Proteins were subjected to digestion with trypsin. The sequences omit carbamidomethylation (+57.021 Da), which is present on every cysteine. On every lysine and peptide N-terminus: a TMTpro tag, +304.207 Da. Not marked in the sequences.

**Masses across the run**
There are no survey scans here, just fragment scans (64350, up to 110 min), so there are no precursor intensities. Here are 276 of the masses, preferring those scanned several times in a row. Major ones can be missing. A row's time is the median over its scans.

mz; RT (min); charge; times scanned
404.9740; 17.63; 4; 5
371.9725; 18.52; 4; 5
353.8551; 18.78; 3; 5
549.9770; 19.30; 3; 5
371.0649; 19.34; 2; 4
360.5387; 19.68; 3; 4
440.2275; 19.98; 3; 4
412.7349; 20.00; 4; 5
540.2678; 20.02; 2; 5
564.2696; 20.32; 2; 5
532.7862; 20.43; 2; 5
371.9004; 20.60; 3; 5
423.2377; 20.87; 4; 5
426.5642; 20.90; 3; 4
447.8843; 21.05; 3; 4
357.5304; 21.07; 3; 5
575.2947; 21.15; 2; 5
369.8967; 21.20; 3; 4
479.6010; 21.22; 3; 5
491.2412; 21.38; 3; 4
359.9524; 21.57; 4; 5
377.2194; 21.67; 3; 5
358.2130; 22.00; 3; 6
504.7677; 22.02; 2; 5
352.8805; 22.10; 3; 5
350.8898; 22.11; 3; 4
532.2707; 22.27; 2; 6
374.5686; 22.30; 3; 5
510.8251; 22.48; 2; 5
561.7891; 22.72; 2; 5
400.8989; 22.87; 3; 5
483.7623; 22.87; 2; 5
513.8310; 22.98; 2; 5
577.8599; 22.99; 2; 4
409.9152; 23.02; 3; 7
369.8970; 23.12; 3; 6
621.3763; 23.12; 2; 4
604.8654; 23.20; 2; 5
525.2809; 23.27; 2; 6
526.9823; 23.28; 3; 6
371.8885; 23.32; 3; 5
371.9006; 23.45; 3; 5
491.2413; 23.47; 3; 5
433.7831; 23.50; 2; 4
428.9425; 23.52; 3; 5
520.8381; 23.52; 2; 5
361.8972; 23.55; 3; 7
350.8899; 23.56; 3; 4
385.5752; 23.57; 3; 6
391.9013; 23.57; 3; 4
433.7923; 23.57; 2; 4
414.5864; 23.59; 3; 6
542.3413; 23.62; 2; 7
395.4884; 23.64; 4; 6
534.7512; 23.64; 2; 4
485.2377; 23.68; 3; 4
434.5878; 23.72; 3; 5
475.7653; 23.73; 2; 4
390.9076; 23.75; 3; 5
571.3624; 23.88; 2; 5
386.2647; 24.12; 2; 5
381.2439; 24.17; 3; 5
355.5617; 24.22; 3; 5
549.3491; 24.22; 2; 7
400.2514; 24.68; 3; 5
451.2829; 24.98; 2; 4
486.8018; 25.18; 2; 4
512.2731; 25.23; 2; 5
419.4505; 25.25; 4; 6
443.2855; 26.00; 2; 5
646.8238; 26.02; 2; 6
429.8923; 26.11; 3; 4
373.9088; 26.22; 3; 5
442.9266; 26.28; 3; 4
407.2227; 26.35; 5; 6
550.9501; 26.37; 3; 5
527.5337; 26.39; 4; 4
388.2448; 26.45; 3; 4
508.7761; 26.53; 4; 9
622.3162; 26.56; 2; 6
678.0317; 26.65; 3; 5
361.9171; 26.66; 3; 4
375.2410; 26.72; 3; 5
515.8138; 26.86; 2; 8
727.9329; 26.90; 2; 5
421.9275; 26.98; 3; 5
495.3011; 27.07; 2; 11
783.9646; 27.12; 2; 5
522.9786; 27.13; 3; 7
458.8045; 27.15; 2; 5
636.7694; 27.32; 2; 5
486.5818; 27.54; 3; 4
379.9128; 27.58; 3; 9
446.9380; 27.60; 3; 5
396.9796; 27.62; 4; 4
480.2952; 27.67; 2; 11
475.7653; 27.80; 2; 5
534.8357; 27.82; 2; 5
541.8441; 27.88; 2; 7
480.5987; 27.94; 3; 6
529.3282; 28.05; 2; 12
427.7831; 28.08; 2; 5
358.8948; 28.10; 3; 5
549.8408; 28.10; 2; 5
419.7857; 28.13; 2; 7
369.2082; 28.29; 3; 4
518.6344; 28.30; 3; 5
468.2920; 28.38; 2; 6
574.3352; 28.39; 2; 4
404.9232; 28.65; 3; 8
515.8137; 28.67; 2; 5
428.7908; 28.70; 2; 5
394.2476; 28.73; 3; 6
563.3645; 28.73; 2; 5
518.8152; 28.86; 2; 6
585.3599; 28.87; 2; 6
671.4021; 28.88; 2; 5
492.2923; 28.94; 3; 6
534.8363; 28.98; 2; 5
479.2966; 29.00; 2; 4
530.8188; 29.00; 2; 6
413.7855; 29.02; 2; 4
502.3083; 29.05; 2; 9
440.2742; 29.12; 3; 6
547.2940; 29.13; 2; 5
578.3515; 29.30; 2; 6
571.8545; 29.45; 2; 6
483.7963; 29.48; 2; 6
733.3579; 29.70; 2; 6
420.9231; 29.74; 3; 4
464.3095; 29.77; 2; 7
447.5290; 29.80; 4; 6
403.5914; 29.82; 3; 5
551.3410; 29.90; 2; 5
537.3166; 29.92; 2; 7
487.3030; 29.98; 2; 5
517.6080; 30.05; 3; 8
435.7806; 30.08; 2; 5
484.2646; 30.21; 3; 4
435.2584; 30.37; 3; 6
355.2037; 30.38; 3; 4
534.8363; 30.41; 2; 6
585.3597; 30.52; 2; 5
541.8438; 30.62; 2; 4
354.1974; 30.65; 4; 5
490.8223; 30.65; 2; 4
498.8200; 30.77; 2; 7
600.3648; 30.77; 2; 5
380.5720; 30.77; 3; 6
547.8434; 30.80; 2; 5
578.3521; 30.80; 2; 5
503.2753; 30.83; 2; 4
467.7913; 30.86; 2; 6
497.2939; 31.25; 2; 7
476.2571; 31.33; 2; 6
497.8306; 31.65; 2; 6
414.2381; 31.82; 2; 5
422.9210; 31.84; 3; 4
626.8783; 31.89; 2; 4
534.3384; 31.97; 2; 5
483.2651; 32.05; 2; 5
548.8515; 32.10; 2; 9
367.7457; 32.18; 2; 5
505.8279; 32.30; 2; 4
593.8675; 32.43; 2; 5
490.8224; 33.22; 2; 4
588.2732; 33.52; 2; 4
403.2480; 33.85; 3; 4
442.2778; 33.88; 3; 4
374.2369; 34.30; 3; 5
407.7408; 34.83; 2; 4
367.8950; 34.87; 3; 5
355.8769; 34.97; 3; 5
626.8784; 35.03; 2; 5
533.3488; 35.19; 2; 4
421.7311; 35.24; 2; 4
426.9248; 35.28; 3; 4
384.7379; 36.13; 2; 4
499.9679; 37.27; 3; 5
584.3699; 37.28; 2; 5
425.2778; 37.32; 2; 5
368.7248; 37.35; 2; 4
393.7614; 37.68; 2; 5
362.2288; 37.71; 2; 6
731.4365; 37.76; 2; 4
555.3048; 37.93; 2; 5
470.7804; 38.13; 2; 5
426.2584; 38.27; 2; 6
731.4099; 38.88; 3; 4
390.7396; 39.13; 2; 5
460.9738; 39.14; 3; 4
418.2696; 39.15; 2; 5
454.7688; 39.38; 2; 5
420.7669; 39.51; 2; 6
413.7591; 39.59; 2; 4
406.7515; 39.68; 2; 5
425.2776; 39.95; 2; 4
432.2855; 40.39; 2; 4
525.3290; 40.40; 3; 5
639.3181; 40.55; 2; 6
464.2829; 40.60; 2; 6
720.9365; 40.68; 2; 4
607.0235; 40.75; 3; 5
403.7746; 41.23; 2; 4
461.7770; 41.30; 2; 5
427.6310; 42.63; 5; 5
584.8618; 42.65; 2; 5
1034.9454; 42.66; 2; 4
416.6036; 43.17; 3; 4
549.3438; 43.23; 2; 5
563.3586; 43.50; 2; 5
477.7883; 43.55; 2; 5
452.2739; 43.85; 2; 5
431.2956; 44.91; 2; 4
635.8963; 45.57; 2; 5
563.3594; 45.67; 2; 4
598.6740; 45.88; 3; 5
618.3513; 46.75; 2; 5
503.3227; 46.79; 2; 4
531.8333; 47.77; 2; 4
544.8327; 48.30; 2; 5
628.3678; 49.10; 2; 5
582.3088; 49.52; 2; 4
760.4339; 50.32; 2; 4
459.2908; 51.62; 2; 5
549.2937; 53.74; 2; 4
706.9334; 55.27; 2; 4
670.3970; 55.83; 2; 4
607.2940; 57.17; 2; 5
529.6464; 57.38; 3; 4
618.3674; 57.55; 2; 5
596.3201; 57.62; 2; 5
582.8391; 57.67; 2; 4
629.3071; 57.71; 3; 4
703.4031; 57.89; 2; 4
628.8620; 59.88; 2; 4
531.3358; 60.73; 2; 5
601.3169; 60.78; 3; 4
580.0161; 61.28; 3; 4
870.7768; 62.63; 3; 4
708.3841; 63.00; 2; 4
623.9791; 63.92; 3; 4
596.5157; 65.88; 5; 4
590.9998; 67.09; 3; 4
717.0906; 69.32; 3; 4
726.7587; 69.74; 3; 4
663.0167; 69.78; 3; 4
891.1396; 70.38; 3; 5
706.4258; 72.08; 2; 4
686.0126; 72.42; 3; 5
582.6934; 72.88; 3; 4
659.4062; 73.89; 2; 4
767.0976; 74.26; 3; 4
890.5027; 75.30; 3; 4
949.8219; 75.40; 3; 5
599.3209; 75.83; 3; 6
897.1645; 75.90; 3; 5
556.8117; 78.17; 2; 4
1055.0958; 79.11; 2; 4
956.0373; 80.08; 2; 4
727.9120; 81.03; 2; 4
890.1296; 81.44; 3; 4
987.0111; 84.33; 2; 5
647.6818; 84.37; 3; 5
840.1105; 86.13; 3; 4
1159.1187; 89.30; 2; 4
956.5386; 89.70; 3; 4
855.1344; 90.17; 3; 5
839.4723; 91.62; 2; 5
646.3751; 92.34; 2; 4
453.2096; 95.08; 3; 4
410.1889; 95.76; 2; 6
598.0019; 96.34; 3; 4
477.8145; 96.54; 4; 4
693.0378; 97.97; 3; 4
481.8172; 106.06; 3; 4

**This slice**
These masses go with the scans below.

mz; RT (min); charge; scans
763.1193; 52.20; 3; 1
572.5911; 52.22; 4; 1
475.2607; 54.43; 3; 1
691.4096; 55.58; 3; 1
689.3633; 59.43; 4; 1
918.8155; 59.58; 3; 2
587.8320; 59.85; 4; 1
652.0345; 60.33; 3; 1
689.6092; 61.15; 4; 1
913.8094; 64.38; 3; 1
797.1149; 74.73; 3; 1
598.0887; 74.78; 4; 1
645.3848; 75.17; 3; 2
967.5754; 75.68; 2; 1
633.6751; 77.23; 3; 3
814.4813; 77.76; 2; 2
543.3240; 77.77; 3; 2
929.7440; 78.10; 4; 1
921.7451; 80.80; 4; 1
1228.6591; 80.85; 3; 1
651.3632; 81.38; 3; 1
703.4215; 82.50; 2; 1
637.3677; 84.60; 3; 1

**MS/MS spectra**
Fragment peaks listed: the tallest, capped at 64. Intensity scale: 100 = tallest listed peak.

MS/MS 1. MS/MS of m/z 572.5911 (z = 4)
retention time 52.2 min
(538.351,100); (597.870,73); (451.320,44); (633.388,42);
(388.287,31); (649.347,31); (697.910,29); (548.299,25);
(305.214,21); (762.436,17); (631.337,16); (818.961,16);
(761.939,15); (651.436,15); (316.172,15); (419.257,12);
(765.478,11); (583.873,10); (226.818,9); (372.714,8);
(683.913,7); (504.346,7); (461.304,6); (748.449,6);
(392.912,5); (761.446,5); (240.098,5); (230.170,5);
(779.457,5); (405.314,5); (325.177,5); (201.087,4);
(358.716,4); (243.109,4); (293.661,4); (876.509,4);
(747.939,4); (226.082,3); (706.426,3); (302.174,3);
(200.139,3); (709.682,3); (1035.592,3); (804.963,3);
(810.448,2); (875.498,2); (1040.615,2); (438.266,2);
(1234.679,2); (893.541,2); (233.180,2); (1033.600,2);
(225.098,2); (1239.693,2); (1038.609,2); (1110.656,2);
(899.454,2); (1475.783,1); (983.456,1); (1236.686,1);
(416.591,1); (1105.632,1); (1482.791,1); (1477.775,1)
Ion assignments: 451.320 = y1 +K | 538.351 = y2 +S | 651.436 = y3 +L | 765.478 = y4 +N | 893.541 = y5 +Q | 419.257 = b1 +N | 548.299 = b2 +E | 649.347 = b3 +T | 762.436 = b4 +L | 597.870 = b5++ +K | 633.388 = b6++ +A | 697.910 = b7++ +E | 761.939 = b8++ +Q | 818.961 = b9++ +N | 875.498 = b10++ +L | 748.449 = y4-NH3 | 876.509 = y5-NH3 | 438.266 = y5-H2O++ | 631.337 = b3-H2O | 810.448 = b9-NH3++ | 201.087 = AE internal | 243.109 = QN internal | 504.346 = KA internal | 761.446 = KAEQ internal | 305.214 = whole tag
Peptide call: NETLKAEQNLSK, 0.99

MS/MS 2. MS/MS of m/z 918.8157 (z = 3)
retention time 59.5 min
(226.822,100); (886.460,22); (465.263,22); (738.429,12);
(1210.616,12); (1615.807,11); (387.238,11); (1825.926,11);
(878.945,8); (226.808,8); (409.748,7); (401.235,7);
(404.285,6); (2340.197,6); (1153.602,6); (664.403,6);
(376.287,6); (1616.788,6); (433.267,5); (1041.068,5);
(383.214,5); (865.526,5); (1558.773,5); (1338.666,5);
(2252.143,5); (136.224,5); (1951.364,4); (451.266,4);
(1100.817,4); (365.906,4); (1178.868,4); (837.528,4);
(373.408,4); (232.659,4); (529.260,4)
Ion assignments: 383.214 = y3 +HAR | 738.429 = y6 +IEI | 1153.602 = y10 | 1210.616 = y11 +G | 1338.666 = y12 +Q | 1558.773 = y14 +GY | 1615.807 = y15 +G | 1825.926 = y17 +PL | 404.285 = b1 +V | 664.403 = b3 +M[Oxidation]I | 401.235 = b4++ +H | 465.263 = b5++ +Q | 865.526 = b5-CH4SO | 376.287 = a1
Peptide call: VM[Oxidation]IHQPLGGYQGQATDIEIHAR, 0.99

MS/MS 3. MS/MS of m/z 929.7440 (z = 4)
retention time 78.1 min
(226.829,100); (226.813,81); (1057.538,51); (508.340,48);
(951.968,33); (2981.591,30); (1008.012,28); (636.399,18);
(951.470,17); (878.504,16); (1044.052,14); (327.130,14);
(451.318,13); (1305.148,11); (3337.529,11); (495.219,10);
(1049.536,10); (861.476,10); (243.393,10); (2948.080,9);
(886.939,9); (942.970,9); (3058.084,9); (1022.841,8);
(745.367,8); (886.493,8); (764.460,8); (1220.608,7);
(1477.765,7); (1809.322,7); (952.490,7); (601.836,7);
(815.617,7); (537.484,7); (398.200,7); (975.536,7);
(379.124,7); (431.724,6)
Ion assignments: 451.318 = y1 +K | 508.340 = y2 +G | 636.399 = y3 +Q | 764.460 = y4 +Q | 878.504 = y5 +N | 975.536 = b6 | 886.939 = b12++ | 951.470 = b13++ +E | 1008.012 = b14++ +L | 1057.538 = b15++ +V | 1220.608 = b19++ | 861.476 = y5-NH3 | 1305.148 = b21-NH3++ | 327.130 = PGGD internal | 951.968 = b13++ iso1
Peptide call: VENNTLNLTW[Dioxidation]NHELVPGGDVSVINQQGK, 0.35

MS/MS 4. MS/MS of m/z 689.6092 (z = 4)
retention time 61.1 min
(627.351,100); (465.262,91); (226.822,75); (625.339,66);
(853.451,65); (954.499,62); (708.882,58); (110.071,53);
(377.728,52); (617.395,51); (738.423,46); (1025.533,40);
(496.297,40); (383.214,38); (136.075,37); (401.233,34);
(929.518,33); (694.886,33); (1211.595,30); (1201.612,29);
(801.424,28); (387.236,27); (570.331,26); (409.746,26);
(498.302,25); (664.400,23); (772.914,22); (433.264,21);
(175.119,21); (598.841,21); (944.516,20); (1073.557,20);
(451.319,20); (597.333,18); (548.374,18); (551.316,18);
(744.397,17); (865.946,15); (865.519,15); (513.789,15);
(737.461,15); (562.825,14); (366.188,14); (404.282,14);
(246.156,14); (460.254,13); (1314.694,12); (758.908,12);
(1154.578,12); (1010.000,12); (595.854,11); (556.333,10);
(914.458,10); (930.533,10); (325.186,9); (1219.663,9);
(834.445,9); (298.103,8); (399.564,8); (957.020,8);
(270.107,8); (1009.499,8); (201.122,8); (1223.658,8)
Relative to scan 2, this peptide measures about 0.98 Da heavier. Shared peaks include that scan's b1, b3, b4++, b5++, y3 and y6. Moved by the same mass: scan 2's y10 to 1154.578, y11 to 1211.595.
Ion assignments: 175.119 = y1 +R | 246.156 = y2 +A | 383.214 = y3 +H | 496.297 = y4 +I | 625.339 = y5 +E | 738.423 = y6 +I | 853.451 = y7 +D | 954.499 = y8 +T | 1025.533 = y9 +A | 1154.578 = y10 +Q[Deamidated] | 1211.595 = y11 +G | 404.282 = b1 +V | 551.316 = b2 +M[Oxidation] | 664.400 = b3 +I | 401.233 = b4++ +H | 929.518 = b5 +Q | 465.262 = b5++ | 513.789 = b6++ +P | 570.331 = b7++ +L | 598.841 = b8++ +G | 627.351 = b9++ +G | 708.882 = b10++ +Y | 772.914 = b11++ +Q | 801.424 = b12++ +G | 865.946 = b13++ +Q[Deamidated] | 1009.499 = b16++ +ATD | 366.188 = y3-NH3 | 737.461 = b4-CH4SO | 865.519 = b5-CH4SO | 325.186 = PLGG internal | 110.071 = imm(H) | 136.075 = imm(Y) | 1010.000 = b16++ iso1
Peptide call: VM[Oxidation]IHQPLGGYQGQ[Deamidated]ATDIEIHAR, 0.99

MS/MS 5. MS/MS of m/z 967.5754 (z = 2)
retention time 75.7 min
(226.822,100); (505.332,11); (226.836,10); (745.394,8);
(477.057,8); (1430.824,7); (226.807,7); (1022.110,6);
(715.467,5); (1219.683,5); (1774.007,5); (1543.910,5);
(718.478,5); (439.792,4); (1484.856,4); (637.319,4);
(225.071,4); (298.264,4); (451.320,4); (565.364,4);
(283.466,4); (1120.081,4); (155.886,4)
Ion assignments: 451.320 = y1 +K | 565.364 = y2 +N | 1219.683 = y8 | 505.332 = b2 +SL | 715.467 = b4 +PL
Peptide call: SLPLPESELVNK, 0.90

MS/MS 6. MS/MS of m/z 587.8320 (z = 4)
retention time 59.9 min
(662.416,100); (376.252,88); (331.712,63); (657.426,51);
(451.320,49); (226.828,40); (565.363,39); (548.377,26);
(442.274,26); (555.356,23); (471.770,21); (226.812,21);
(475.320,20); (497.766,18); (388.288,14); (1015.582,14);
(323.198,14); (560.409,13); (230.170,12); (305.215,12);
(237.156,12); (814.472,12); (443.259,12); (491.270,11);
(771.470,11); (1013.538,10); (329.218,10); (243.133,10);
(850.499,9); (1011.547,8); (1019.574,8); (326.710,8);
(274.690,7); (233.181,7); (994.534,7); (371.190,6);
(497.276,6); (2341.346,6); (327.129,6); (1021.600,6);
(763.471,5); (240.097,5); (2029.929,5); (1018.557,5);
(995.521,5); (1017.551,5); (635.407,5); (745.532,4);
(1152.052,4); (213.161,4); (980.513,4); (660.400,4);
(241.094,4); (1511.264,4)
Ion assignments: 451.320 = y1 +K | 565.363 = y2 +N | 662.416 = y3 +P | 331.712 = y3++ | 763.471 = y4 +T | 850.499 = y5 +S | 376.252 = b1 +A | 657.426 = b4 +PLA | 771.470 = b5 +N | 323.198 = y3-NH3++ | 1011.547 = b8-H2O | 213.161 = VL internal | 243.133 = LE internal | 371.190 = LEQ internal | 305.215 = whole tag
Peptide call: APLANNGSVLEQSTPNK, 0.99

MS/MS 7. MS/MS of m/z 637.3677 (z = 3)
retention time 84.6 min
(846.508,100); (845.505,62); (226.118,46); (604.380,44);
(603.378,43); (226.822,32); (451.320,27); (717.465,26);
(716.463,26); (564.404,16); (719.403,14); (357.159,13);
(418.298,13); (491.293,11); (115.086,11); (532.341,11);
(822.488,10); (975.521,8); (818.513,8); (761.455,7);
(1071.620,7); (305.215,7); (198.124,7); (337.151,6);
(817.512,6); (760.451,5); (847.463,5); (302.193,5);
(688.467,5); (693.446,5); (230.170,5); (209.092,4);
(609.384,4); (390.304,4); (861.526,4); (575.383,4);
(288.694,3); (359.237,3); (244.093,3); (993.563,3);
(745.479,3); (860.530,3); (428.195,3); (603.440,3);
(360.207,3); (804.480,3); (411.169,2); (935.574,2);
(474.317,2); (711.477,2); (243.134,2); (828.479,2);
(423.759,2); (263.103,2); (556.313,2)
Ion assignments: 451.320 = y1 +K | 564.404 = y2 +L | 693.446 = y3 +E | 822.488 = y4 +E | 935.574 = y5 +I | 491.293 = b1 +W | 604.380 = b2 +L | 719.403 = b3 +D | 847.463 = b4 +Q | 975.521 = b5 +Q | 804.480 = y4-H2O | 305.215 = whole tag
Peptide call: WLDQQIEELK, 0.99

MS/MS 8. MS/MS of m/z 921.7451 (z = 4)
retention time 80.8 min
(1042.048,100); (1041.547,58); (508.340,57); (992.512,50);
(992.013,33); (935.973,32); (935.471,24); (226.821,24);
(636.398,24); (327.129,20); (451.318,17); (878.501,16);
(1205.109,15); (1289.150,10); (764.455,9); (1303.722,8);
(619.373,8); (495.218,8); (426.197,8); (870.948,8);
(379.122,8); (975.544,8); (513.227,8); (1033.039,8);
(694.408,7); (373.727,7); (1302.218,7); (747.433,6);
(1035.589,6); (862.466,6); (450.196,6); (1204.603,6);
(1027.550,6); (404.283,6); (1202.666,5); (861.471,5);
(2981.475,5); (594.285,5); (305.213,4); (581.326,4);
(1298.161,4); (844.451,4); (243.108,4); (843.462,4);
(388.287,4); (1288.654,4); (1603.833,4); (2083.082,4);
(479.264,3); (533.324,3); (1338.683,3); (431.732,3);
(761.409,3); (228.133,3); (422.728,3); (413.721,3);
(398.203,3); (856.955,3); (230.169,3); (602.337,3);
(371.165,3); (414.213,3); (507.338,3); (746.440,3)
Ion assignments: 451.318 = y1 +K | 508.340 = y2 +G | 636.398 = y3 +Q | 764.455 = y4 +Q | 878.501 = y5 +N | 404.283 = b1 +V | 533.324 = b2 +E | 761.409 = b4 +NN | 975.544 = b6 +TL | 1202.666 = b8 +NL | 1303.722 = b9 +T | 1603.833 = b11 +WN | 870.948 = b12++ +H | 935.471 = b13++ +E | 992.013 = b14++ +L | 1041.547 = b15++ +V | 1204.603 = b19++ | 747.433 = y4-NH3 | 861.471 = y5-NH3 | 844.451 = b5-H2O | 1033.039 = b15-NH3++ | 1288.654 = b21-H2O++ | 1289.150 = b21-NH3++ | 1338.683 = b22-NH3++ | 619.373 = a3 | 228.133 = LN internal | 243.108 = NQ internal | 327.129 = PGGD internal | 371.165 = NQQ internal | 426.197 = PGGDV internal | 513.227 = PGGDVS internal | 305.213 = whole tag | 935.973 = b13++ iso1 | 992.512 = b14++ iso1 | 1042.048 = b15++ iso1 | 1205.109 = b19++ iso1
Peptide call: VENNTLNLTWNHELVPGGDVSVINQQGK, 0.99

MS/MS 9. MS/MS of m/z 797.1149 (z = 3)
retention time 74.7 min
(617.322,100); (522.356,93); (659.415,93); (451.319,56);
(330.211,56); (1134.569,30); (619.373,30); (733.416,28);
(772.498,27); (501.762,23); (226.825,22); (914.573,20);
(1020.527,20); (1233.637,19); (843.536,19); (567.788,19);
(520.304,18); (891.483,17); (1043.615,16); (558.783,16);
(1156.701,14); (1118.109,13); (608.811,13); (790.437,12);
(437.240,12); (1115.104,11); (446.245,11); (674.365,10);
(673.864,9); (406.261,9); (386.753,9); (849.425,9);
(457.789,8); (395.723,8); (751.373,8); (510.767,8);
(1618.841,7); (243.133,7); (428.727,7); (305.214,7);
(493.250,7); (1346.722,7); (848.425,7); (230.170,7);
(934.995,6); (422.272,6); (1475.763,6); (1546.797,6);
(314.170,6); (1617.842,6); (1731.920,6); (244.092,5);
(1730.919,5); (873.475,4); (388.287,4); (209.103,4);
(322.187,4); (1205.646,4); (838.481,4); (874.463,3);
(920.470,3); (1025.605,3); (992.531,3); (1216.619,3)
Ion assignments: 451.319 = y1 +K | 522.356 = y2 +A | 659.415 = y3 +H | 330.211 = y3++ | 772.498 = y4 +I | 386.753 = y4++ | 843.536 = y5 +A | 422.272 = y5++ | 914.573 = y6 +A | 457.789 = y6++ | 1043.615 = y7 +E | 1156.701 = y8 +L | 406.261 = b1 +T | 520.304 = b2 +N | 619.373 = b3 +V | 733.416 = b4 +N | 790.437 = b5 +G | 891.483 = b6 +T | 1020.527 = b7 +E | 1134.569 = b8 +N | 1233.637 = b9 +V | 1346.722 = b10 +L | 1475.763 = b11 +E | 1546.797 = b12 +A | 1617.842 = b13 +A | 1730.919 = b14 +I | 1025.605 = y7-H2O | 873.475 = b6-H2O | 874.463 = b6-NH3 | 1216.619 = b9-NH3 | 992.531 = a7 | 1205.646 = a9 | 209.103 = HA internal | 243.133 = LE internal | 244.092 = EN internal | 314.170 = LEA internal | 322.187 = AIH internal | 305.214 = whole tag | 1618.841 = b13 iso1 | 1731.920 = b14 iso1
Peptide call: TNVNGTENVLEAAIHAK, 0.99

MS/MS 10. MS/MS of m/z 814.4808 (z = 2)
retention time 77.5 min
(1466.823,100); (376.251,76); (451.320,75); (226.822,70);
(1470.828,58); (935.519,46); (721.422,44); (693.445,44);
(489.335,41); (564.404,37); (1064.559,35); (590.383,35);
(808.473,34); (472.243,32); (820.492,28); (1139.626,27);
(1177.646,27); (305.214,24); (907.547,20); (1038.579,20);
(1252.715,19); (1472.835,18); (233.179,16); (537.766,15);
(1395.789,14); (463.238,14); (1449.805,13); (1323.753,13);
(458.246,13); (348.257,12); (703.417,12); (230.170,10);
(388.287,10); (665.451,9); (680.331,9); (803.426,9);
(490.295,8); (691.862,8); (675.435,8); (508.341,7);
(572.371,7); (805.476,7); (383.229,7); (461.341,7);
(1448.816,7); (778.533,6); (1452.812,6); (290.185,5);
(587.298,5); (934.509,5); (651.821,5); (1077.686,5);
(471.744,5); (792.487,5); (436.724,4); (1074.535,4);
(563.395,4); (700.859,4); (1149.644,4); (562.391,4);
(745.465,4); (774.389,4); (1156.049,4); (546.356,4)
Ion assignments: 451.320 = y1 +K | 564.404 = y2 +L | 693.445 = y3 +E | 808.473 = y4 +D | 907.547 = y5 +V | 1038.579 = y6 +M | 1139.626 = y7 +T | 1252.715 = y8 +I | 376.251 = b1 +A | 489.335 = b2 +I | 590.383 = b3 +T | 721.422 = b4 +M | 820.492 = b5 +V | 935.519 = b6 +D | 1064.559 = b7 +E | 1177.646 = b8 +L | 675.435 = y3-H2O | 572.371 = b3-H2O | 703.417 = b4-H2O | 348.257 = a1 | 461.341 = a2 | 562.391 = a3 | 1149.644 = a8 | 805.476 = p-H2O++ | 305.214 = whole tag
Peptide call: AITMVDELK, 0.99

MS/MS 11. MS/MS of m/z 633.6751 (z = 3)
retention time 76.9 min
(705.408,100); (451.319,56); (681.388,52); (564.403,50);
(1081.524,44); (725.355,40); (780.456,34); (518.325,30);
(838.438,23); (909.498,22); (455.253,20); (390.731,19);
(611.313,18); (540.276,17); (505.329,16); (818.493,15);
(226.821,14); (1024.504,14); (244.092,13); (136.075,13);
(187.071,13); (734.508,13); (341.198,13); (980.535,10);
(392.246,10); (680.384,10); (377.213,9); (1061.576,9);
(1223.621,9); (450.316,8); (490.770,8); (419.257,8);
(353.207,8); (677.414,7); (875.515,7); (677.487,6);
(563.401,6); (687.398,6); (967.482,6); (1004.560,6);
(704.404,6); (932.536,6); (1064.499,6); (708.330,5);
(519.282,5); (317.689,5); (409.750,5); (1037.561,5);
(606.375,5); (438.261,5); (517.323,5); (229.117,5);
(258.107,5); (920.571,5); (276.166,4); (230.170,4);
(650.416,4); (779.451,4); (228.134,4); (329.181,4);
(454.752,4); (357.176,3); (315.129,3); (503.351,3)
Ion assignments: 276.166 = y2 +TR | 377.213 = y3 +T | 540.276 = y4 +Y | 611.313 = y5 +A | 725.355 = y6 +N | 838.438 = y7 +L | 967.482 = y8 +E | 1024.504 = y9 +G | 1081.524 = y10 +G | 392.246 = b1 +S | 505.329 = b2 +L | 705.408 = b4 +EA | 818.493 = b5 +L | 875.515 = b6 +G | 932.536 = b7 +G | 1061.576 = b8 +E | 708.330 = y6-NH3 | 1064.499 = y10-NH3 | 687.398 = b4-H2O | 606.375 = a3 | 677.414 = a4 | 187.071 = GE internal | 228.134 = LN internal | 244.092 = GGE internal | 357.176 = ELN internal | 136.075 = imm(Y)
Peptide call: SLEALGGELNAYTTR, 0.99

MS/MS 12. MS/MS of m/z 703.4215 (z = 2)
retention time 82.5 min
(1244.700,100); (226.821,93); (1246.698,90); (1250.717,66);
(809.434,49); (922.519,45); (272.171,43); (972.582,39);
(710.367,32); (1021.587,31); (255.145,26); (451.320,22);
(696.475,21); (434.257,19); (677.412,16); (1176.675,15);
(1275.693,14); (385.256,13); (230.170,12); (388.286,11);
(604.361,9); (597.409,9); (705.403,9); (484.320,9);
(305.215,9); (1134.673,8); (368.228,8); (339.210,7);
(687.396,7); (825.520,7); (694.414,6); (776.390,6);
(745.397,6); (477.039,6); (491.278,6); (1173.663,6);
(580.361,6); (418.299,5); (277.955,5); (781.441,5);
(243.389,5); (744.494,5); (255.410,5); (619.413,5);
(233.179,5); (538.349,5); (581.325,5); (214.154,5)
Ion assignments: 272.171 = y2 +PR | 385.256 = y3 +I | 484.320 = y4 +V | 597.409 = y5 +L | 696.475 = y6 +V | 825.520 = y7 +E | 972.582 = y8 +F | 434.257 = b1 +E | 581.325 = b2 +F | 710.367 = b3 +E | 809.434 = b4 +V | 922.519 = b5 +L | 1021.587 = b6 +V | 1134.673 = b7 +I | 255.145 = y2-NH3 | 368.228 = y3-NH3 | 781.441 = a4 | 694.414 = p-H2O++ | 305.215 = whole tag
Peptide call: EFEVLVIPR, 0.99

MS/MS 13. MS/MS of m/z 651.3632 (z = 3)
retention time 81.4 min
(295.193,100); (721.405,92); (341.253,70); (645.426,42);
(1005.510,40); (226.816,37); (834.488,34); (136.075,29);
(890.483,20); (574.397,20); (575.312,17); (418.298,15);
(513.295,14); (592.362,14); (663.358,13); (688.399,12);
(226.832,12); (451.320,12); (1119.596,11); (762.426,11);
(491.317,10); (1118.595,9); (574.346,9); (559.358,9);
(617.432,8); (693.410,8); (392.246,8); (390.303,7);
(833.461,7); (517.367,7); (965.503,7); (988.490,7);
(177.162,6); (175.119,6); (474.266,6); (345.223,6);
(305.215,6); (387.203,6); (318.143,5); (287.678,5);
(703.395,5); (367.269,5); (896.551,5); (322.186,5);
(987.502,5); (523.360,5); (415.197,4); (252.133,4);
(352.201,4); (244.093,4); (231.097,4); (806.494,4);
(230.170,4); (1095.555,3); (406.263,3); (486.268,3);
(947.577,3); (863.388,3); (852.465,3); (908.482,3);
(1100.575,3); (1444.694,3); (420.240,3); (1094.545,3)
Ion assignments: 175.119 = y1 +R | 322.186 = y2 +F | 663.358 = y5 +NQV | 762.426 = y6 +V | 833.461 = y7 +A | 890.483 = y8 +G | 1005.510 = y9 +N[Deamidated] | 1118.595 = y10 +L | 392.246 = b1 +S | 491.317 = b2 +V | 592.362 = b3 +T | 721.405 = b4 +E | 834.488 = b5 +I | 947.577 = b6 +L | 988.490 = y9-NH3 | 574.346 = b3-H2O | 703.395 = b4-H2O | 693.410 = a4 | 806.494 = a5 | 244.093 = N[Deamidated]GA internal | 305.215 = whole tag | 1119.596 = y10 iso1
Peptide call: SVTEILN[Deamidated]GAVNQVFR, 0.90

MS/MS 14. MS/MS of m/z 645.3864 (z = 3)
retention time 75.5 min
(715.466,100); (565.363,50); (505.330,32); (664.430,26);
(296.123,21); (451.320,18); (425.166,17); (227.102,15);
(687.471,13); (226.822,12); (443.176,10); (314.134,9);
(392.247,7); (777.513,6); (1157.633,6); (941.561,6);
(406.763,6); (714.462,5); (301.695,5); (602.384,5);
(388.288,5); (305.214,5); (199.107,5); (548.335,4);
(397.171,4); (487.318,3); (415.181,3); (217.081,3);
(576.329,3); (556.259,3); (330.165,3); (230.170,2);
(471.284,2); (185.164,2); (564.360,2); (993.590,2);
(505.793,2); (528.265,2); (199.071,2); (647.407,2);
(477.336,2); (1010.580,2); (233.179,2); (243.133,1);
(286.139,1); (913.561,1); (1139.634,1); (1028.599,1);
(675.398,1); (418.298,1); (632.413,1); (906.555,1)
The same neutral mass as scan 5, at another charge and at about the same time. The peaks in common include scan 5's b2, b4, y1 and y2.
Ion assignments: 451.320 = y1 +K | 565.363 = y2 +N | 664.430 = y3 +V | 777.513 = y4 +L | 906.555 = y5 +E | 993.590 = y6 +S | 392.247 = b1 +S | 505.330 = b2 +L | 602.384 = b3 +P | 715.466 = b4 +L | 941.561 = b6 +PE | 1028.599 = b7 +S | 1157.633 = b8 +E | 548.335 = y2-NH3 | 647.407 = y3-NH3 | 487.318 = b2-H2O | 1010.580 = b7-H2O | 1139.634 = b8-H2O | 477.336 = a2 | 687.471 = a4 | 913.561 = a6 | 199.071 = ES-H2O internal | 199.107 = PE-CO internal | 217.081 = ES internal | 227.102 = PE internal | 243.133 = EL internal | 296.123 = PES-H2O internal | 314.134 = PES internal | 330.165 = SEL internal | 443.176 = PESE internal | 556.259 = PESEL internal | 305.214 = whole tag
Peptide call: SLPLPESELVNK, 0.99

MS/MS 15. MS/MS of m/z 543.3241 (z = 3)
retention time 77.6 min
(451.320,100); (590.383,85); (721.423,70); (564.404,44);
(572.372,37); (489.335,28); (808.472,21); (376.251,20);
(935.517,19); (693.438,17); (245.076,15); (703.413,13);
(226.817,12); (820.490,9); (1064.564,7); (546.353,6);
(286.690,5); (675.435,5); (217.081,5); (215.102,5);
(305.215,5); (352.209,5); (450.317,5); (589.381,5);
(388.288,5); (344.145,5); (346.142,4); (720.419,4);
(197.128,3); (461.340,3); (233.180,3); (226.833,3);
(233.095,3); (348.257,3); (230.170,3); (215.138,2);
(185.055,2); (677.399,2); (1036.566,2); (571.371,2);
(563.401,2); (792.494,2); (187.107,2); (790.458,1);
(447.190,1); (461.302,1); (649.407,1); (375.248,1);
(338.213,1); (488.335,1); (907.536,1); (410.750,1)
The same neutral mass as scan 10, at another charge and at about the same time. Shared peaks include scan 10's b4, b5, b6, b7, y1, y2, y4 and y5.
Ion assignments: 451.320 = y1 +K | 564.404 = y2 +L | 808.472 = y4 +DE | 907.536 = y5 +V | 376.251 = b1 +A | 489.335 = b2 +I | 590.383 = b3 +T | 721.423 = b4 +M | 820.490 = b5 +V | 935.517 = b6 +D | 1064.564 = b7 +E | 675.435 = y3-H2O | 790.458 = y4-H2O | 572.372 = b3-H2O | 703.413 = b4-H2O | 348.257 = a1 | 461.340 = a2 | 792.494 = a5 | 1036.566 = a7 | 187.107 = VD-CO internal | 197.128 = IT-H2O internal | 215.102 = VD internal | 215.138 = IT internal | 217.081 = DE-CO internal | 233.095 = TM internal | 245.076 = DE internal | 344.145 = VDE internal | 346.142 = MVD internal | 447.190 = TMVD internal | 305.215 = whole tag
Peptide call: AITMVDELK, 0.99

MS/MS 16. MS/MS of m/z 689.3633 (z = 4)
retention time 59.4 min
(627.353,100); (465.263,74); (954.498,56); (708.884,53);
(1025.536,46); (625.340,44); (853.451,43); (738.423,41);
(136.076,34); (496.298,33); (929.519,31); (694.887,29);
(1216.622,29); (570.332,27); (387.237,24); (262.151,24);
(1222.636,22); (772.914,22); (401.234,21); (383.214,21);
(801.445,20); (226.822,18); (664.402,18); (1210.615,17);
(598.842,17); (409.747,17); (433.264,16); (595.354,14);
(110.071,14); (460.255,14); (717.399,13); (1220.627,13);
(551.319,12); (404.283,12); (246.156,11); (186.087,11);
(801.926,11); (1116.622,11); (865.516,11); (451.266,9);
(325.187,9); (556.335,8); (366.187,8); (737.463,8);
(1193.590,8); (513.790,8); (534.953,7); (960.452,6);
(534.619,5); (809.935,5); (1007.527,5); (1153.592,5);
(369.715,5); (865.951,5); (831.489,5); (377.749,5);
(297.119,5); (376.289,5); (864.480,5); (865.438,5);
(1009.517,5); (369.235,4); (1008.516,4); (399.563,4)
Same neutral mass as scan 2, in a different charge state and at about the same time. Shared peaks include scan 2's b1, b3, b4++, b5++, y3, y6, y10 and y11.
Ion assignments: 246.156 = y2 +AR | 383.214 = y3 +H | 496.298 = y4 +I | 625.340 = y5 +E | 738.423 = y6 +I | 369.715 = y6++ | 853.451 = y7 +D | 954.498 = y8 +T | 1025.536 = y9 +A | 1153.592 = y10 +Q | 1210.615 = y11 +G | 404.283 = b1 +V | 551.319 = b2 +M[Oxidation] | 664.402 = b3 +I | 401.234 = b4++ +H | 929.519 = b5 +Q | 465.263 = b5++ | 513.790 = b6++ +P | 570.332 = b7++ +L | 598.842 = b8++ +G | 627.353 = b9++ +G | 708.884 = b10++ +Y | 772.914 = b11++ +Q | 366.187 = y3-NH3 | 1007.527 = y9-H2O | 1008.516 = y9-NH3 | 1193.590 = y11-NH3 | 737.463 = b4-CH4SO | 865.516 = b5-CH4SO | 376.289 = a1 | 186.087 = QG internal | 325.187 = PLGG internal | 110.071 = imm(H) | 136.076 = imm(Y) | 1009.517 = y9-NH3 iso1
Peptide call: VM[Oxidation]IHQPLGGYQGQATDIEIHAR, 0.99

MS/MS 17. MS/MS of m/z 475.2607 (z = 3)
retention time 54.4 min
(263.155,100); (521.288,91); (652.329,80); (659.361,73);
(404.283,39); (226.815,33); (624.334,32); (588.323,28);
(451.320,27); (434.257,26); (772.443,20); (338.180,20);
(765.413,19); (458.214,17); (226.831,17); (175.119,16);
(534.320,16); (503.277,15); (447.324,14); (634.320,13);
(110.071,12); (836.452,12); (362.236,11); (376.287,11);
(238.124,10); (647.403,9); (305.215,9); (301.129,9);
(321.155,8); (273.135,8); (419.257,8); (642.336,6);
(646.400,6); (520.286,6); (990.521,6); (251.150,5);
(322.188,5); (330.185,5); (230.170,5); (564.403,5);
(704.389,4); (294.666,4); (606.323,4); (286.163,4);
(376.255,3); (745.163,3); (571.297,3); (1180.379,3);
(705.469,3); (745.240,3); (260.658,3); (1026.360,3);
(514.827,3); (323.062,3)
Ion assignments: 175.119 = y1 +R | 338.180 = y2 +Y | 238.124 = y3++ +H | 588.323 = y4 +I | 294.666 = y4++ | 659.361 = y5 +A | 330.185 = y5++ | 772.443 = y6 +I | 990.521 = y8 +SM | 434.257 = b1 +E | 521.288 = b2 +S | 652.329 = b3 +M | 765.413 = b4 +I | 836.452 = b5 +A | 321.155 = y2-NH3 | 458.214 = y3-NH3 | 571.297 = y4-NH3 | 642.336 = y5-NH3 | 503.277 = b2-H2O | 634.320 = b3-H2O | 624.334 = a3 | 251.150 = IH internal | 273.135 = HY-CO internal | 301.129 = HY internal | 322.188 = AIH internal | 110.071 = imm(H) | 305.215 = whole tag
Peptide call: ESMIAIHYR, 0.99

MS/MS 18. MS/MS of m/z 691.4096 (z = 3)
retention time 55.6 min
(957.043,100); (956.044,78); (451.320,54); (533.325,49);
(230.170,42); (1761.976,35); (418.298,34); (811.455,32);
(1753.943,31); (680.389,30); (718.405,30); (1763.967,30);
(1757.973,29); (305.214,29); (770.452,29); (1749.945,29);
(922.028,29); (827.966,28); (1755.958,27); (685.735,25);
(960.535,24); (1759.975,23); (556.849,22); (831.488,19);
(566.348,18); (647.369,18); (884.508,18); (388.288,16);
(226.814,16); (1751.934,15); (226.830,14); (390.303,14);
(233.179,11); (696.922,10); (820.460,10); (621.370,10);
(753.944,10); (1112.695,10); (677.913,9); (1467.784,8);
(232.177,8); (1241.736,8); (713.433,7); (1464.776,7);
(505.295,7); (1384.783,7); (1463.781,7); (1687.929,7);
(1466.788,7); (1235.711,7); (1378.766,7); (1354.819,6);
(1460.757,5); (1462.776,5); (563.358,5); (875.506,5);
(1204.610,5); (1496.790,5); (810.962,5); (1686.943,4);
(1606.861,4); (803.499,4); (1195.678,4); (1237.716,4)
Ion assignments: 451.320 = y1 +K | 566.348 = y2 +D | 680.389 = y3 +N | 1112.695 = y4 +K | 556.849 = y4++ | 1241.736 = y5 +E | 621.370 = y5++ | 1354.819 = y6 +L | 677.913 = y6++ | 713.433 = y7++ +A | 770.452 = y8++ +N | 827.966 = y9++ +D | 418.298 = b1 +I | 533.325 = b2 +D | 647.369 = b3 +N | 718.405 = b4 +A | 831.488 = b5 +L | 960.535 = b6 +E | 696.922 = b7++ +K | 753.944 = b8++ +N | 811.455 = b9++ +D | 390.303 = a1 | 803.499 = a5 | 685.735 = p-NH3+++ | 305.214 = whole tag
Peptide call: IDNALEKNDK, 0.99

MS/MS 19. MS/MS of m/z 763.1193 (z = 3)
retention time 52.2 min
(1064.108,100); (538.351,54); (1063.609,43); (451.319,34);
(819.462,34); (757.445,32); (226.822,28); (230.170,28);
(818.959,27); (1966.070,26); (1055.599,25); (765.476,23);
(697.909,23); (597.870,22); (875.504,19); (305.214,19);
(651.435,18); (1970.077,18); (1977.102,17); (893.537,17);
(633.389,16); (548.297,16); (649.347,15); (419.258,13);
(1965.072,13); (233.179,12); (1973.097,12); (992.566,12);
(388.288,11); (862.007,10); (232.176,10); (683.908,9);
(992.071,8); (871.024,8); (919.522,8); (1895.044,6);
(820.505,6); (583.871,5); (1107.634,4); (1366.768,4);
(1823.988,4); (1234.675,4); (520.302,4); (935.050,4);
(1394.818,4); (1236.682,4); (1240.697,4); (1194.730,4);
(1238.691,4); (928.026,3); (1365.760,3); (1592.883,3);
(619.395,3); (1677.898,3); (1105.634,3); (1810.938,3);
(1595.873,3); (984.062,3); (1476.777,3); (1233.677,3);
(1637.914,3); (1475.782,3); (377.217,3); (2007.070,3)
The same neutral mass as scan 1, in a different charge state and at about the same time. The peaks in common include scan 1's b7++, b9++, b10++, y1, y2, y3, y4 and y5.
Ion assignments: 451.319 = y1 +K | 538.351 = y2 +S | 651.435 = y3 +L | 765.476 = y4 +N | 893.537 = y5 +Q | 935.050 = y11++ | 419.258 = b1 +N | 548.297 = b2 +E | 649.347 = b3 +T | 1194.730 = b5 +LK | 597.870 = b5++ | 633.389 = b6++ +A | 1394.818 = b7 +E | 697.909 = b7++ | 818.959 = b9++ +QN | 875.504 = b10++ +L | 862.007 = y10-NH3++ | 520.302 = a2 | 757.445 = p-NH3+++ | 305.214 = whole tag | 819.462 = b9++ iso1
Peptide call: NETLKAEQNLSK, 0.99

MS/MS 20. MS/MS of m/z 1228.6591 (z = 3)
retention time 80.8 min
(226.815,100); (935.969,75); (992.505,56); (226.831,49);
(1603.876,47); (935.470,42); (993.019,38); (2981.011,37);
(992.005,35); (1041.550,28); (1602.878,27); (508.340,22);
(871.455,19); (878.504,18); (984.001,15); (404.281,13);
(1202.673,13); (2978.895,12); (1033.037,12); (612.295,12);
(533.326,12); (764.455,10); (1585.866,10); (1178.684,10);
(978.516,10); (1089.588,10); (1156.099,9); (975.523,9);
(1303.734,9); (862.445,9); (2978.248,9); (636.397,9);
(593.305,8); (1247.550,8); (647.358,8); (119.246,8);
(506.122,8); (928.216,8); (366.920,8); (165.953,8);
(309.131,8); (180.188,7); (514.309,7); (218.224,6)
The same neutral mass as scan 8, at another charge and at about the same time. Shared peaks include scan 8's b9, b13++, b14++, b15++, y2, y3, y4 and y5.
Ion assignments: 508.340 = y2 +GK | 636.397 = y3 +Q | 764.455 = y4 +Q | 878.504 = y5 +N | 1602.878 = y13 | 404.281 = b1 +V | 533.326 = b2 +E | 647.358 = b3 +N | 862.445 = b5 +NT | 1089.588 = b7 +LN | 1202.673 = b8 +L | 1303.734 = b9 +T | 935.470 = b13++ | 992.005 = b14++ +L | 1041.550 = b15++ +V | 1585.866 = y13-NH3 | 1033.037 = b15-NH3++ | 935.969 = b13++ iso1 | 992.505 = b14++ iso1 | 1603.876 = y13 iso1
Peptide call: VENNTLNLTWNHELVPGGDVSVINQQGK, 0.99

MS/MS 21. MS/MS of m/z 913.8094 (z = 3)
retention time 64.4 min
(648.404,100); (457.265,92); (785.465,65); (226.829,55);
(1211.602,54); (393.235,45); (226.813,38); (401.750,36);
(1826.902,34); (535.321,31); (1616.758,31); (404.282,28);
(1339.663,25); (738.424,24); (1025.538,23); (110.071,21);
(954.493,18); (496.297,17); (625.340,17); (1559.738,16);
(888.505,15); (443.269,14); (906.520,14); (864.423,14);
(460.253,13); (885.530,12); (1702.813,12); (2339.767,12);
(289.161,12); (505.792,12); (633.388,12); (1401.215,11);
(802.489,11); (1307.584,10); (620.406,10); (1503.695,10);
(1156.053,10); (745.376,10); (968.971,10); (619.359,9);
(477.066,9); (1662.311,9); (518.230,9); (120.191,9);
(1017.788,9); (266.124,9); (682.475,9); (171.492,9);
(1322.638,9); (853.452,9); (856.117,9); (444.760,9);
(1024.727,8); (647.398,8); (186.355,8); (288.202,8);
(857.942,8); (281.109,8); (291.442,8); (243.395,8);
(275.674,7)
Relative to scan 4, this peptide measures about 16.00 Da lighter. The peaks in common include scan 4's b1, y4, y5, y6, y7, y8, y9 and y11. Moved by the same mass, divided by the ion's charge: that scan's b2 to 535.321, b3 to 648.404, b4++ to 393.235, b5++ to 457.265, b6++ to 505.792.
Ion assignments: 496.297 = y4 | 625.340 = y5 +E | 738.424 = y6 +I | 853.452 = y7 +D | 954.493 = y8 +T | 1025.538 = y9 +A | 1211.602 = y11 +GQ[Deamidated] | 1339.663 = y12 +Q | 1559.738 = y14 +GY | 1616.758 = y15 +G | 1826.902 = y17 +PL | 404.282 = b1 +V | 535.321 = b2 +M | 648.404 = b3 +I | 785.465 = b4 +H | 393.235 = b4++ | 457.265 = b5++ +Q | 505.792 = b6++ +P | 619.359 = b9++ +LGG | 857.942 = b13++ | 1322.638 = y12-NH3 | 968.971 = y18-H2O++ | 620.406 = a3 | 266.124 = HQ internal | 110.071 = imm(H)
Peptide call: VMIHQPLGGYQGQ[Deamidated]ATDIEIHAR, 0.98

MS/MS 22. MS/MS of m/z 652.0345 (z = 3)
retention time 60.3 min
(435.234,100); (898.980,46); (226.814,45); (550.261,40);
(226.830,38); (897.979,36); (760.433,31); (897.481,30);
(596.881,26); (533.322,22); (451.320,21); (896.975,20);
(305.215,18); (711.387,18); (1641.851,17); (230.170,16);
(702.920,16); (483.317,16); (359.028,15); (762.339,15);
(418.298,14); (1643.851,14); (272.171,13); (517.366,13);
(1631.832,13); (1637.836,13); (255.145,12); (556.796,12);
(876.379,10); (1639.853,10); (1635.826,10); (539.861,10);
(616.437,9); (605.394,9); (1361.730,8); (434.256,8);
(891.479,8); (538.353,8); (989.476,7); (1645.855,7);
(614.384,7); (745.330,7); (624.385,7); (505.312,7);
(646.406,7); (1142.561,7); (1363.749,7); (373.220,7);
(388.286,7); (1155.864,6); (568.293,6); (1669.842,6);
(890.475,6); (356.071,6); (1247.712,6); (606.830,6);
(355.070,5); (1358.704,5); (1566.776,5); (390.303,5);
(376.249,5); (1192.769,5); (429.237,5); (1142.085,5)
Ion assignments: 272.171 = y2 +PR | 435.234 = y3 +Y | 550.261 = y4 +D | 762.339 = y6 +PD | 876.379 = y7 +N | 989.476 = y8 +I | 711.387 = y9++ +K | 418.298 = b1 +L | 533.322 = b2 +D | 483.317 = b3++ +K | 539.861 = b4++ +I | 596.881 = b5++ +N | 702.920 = b7++ +PD | 760.433 = b8++ +D | 255.145 = y2-NH3 | 390.303 = a1 | 305.215 = whole tag
Peptide call: LDKINPDDYPR, 0.99

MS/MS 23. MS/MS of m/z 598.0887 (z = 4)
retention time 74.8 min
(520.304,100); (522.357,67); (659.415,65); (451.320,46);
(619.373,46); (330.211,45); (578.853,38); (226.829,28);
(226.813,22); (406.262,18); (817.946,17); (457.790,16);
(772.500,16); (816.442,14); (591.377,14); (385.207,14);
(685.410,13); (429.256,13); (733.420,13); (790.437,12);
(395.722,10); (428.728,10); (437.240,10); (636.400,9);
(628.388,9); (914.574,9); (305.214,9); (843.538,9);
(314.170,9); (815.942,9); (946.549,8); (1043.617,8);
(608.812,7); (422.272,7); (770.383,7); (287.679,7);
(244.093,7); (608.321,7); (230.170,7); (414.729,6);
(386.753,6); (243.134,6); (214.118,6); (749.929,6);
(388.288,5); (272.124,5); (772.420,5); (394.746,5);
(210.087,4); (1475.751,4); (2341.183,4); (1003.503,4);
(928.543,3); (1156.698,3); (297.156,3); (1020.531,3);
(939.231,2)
The same neutral mass as scan 9, at another charge and at about the same time. Shared peaks include that scan's y4, y4++, y5, y5++, y6, y6++, y7 and y8.
Ion assignments: 451.320 = y1 +K | 522.357 = y2 +A | 659.415 = y3 +H | 330.211 = y3++ | 772.500 = y4 +I | 386.753 = y4++ | 843.538 = y5 +A | 422.272 = y5++ | 914.574 = y6 +A | 457.790 = y6++ | 1043.617 = y7 +E | 1156.698 = y8 +L | 578.853 = y8++ | 628.388 = y9++ +V | 685.410 = y10++ +N | 749.929 = y11++ +E | 406.262 = b1 +T | 520.304 = b2 +N | 619.373 = b3 +V | 733.420 = b4 +N | 790.437 = b5 +G | 1020.531 = b7 +TE | 772.420 = b5-H2O | 1003.503 = b7-NH3 | 591.377 = a3 | 214.118 = NV internal | 243.134 = LE internal | 244.093 = EN internal | 272.124 = EAA internal | 314.170 = LEA internal | 385.207 = LEAA internal | 305.214 = whole tag
Peptide call: TNVNGTENVLEAAIHAK, 0.99

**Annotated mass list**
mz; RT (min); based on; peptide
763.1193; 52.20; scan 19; NETLKAEQNLSK
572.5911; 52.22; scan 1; NETLKAEQNLSK
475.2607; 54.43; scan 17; ESMIAIHYR
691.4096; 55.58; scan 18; IDNALEKNDK
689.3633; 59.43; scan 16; VM[Oxidation]IHQPLGGYQGQATDIEIHAR
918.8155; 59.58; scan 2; VM[Oxidation]IHQPLGGYQGQATDIEIHAR
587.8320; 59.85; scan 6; APLANNGSVLEQSTPNK
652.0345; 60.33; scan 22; LDKINPDDYPR
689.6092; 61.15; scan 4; VM[Oxidation]IHQPLGGYQGQ[Deamidated]ATDIEIHAR
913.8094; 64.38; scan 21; VMIHQPLGGYQGQ[Deamidated]ATDIEIHAR
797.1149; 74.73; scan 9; TNVNGTENVLEAAIHAK
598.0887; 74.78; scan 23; TNVNGTENVLEAAIHAK
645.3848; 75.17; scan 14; SLPLPESELVNK
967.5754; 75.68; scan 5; SLPLPESELVNK
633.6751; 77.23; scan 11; SLEALGGELNAYTTR
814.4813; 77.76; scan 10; AITMVDELK
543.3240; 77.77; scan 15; AITMVDELK
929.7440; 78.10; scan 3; VENNTLNLTW[Dioxidation]NHELVPGGDVSVINQQGK (only a guess)
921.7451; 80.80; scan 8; VENNTLNLTWNHELVPGGDVSVINQQGK
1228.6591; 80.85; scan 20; VENNTLNLTWNHELVPGGDVSVINQQGK
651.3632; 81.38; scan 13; SVTEILN[Deamidated]GAVNQVFR
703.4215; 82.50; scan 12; EFEVLVIPR
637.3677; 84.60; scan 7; WLDQQIEELK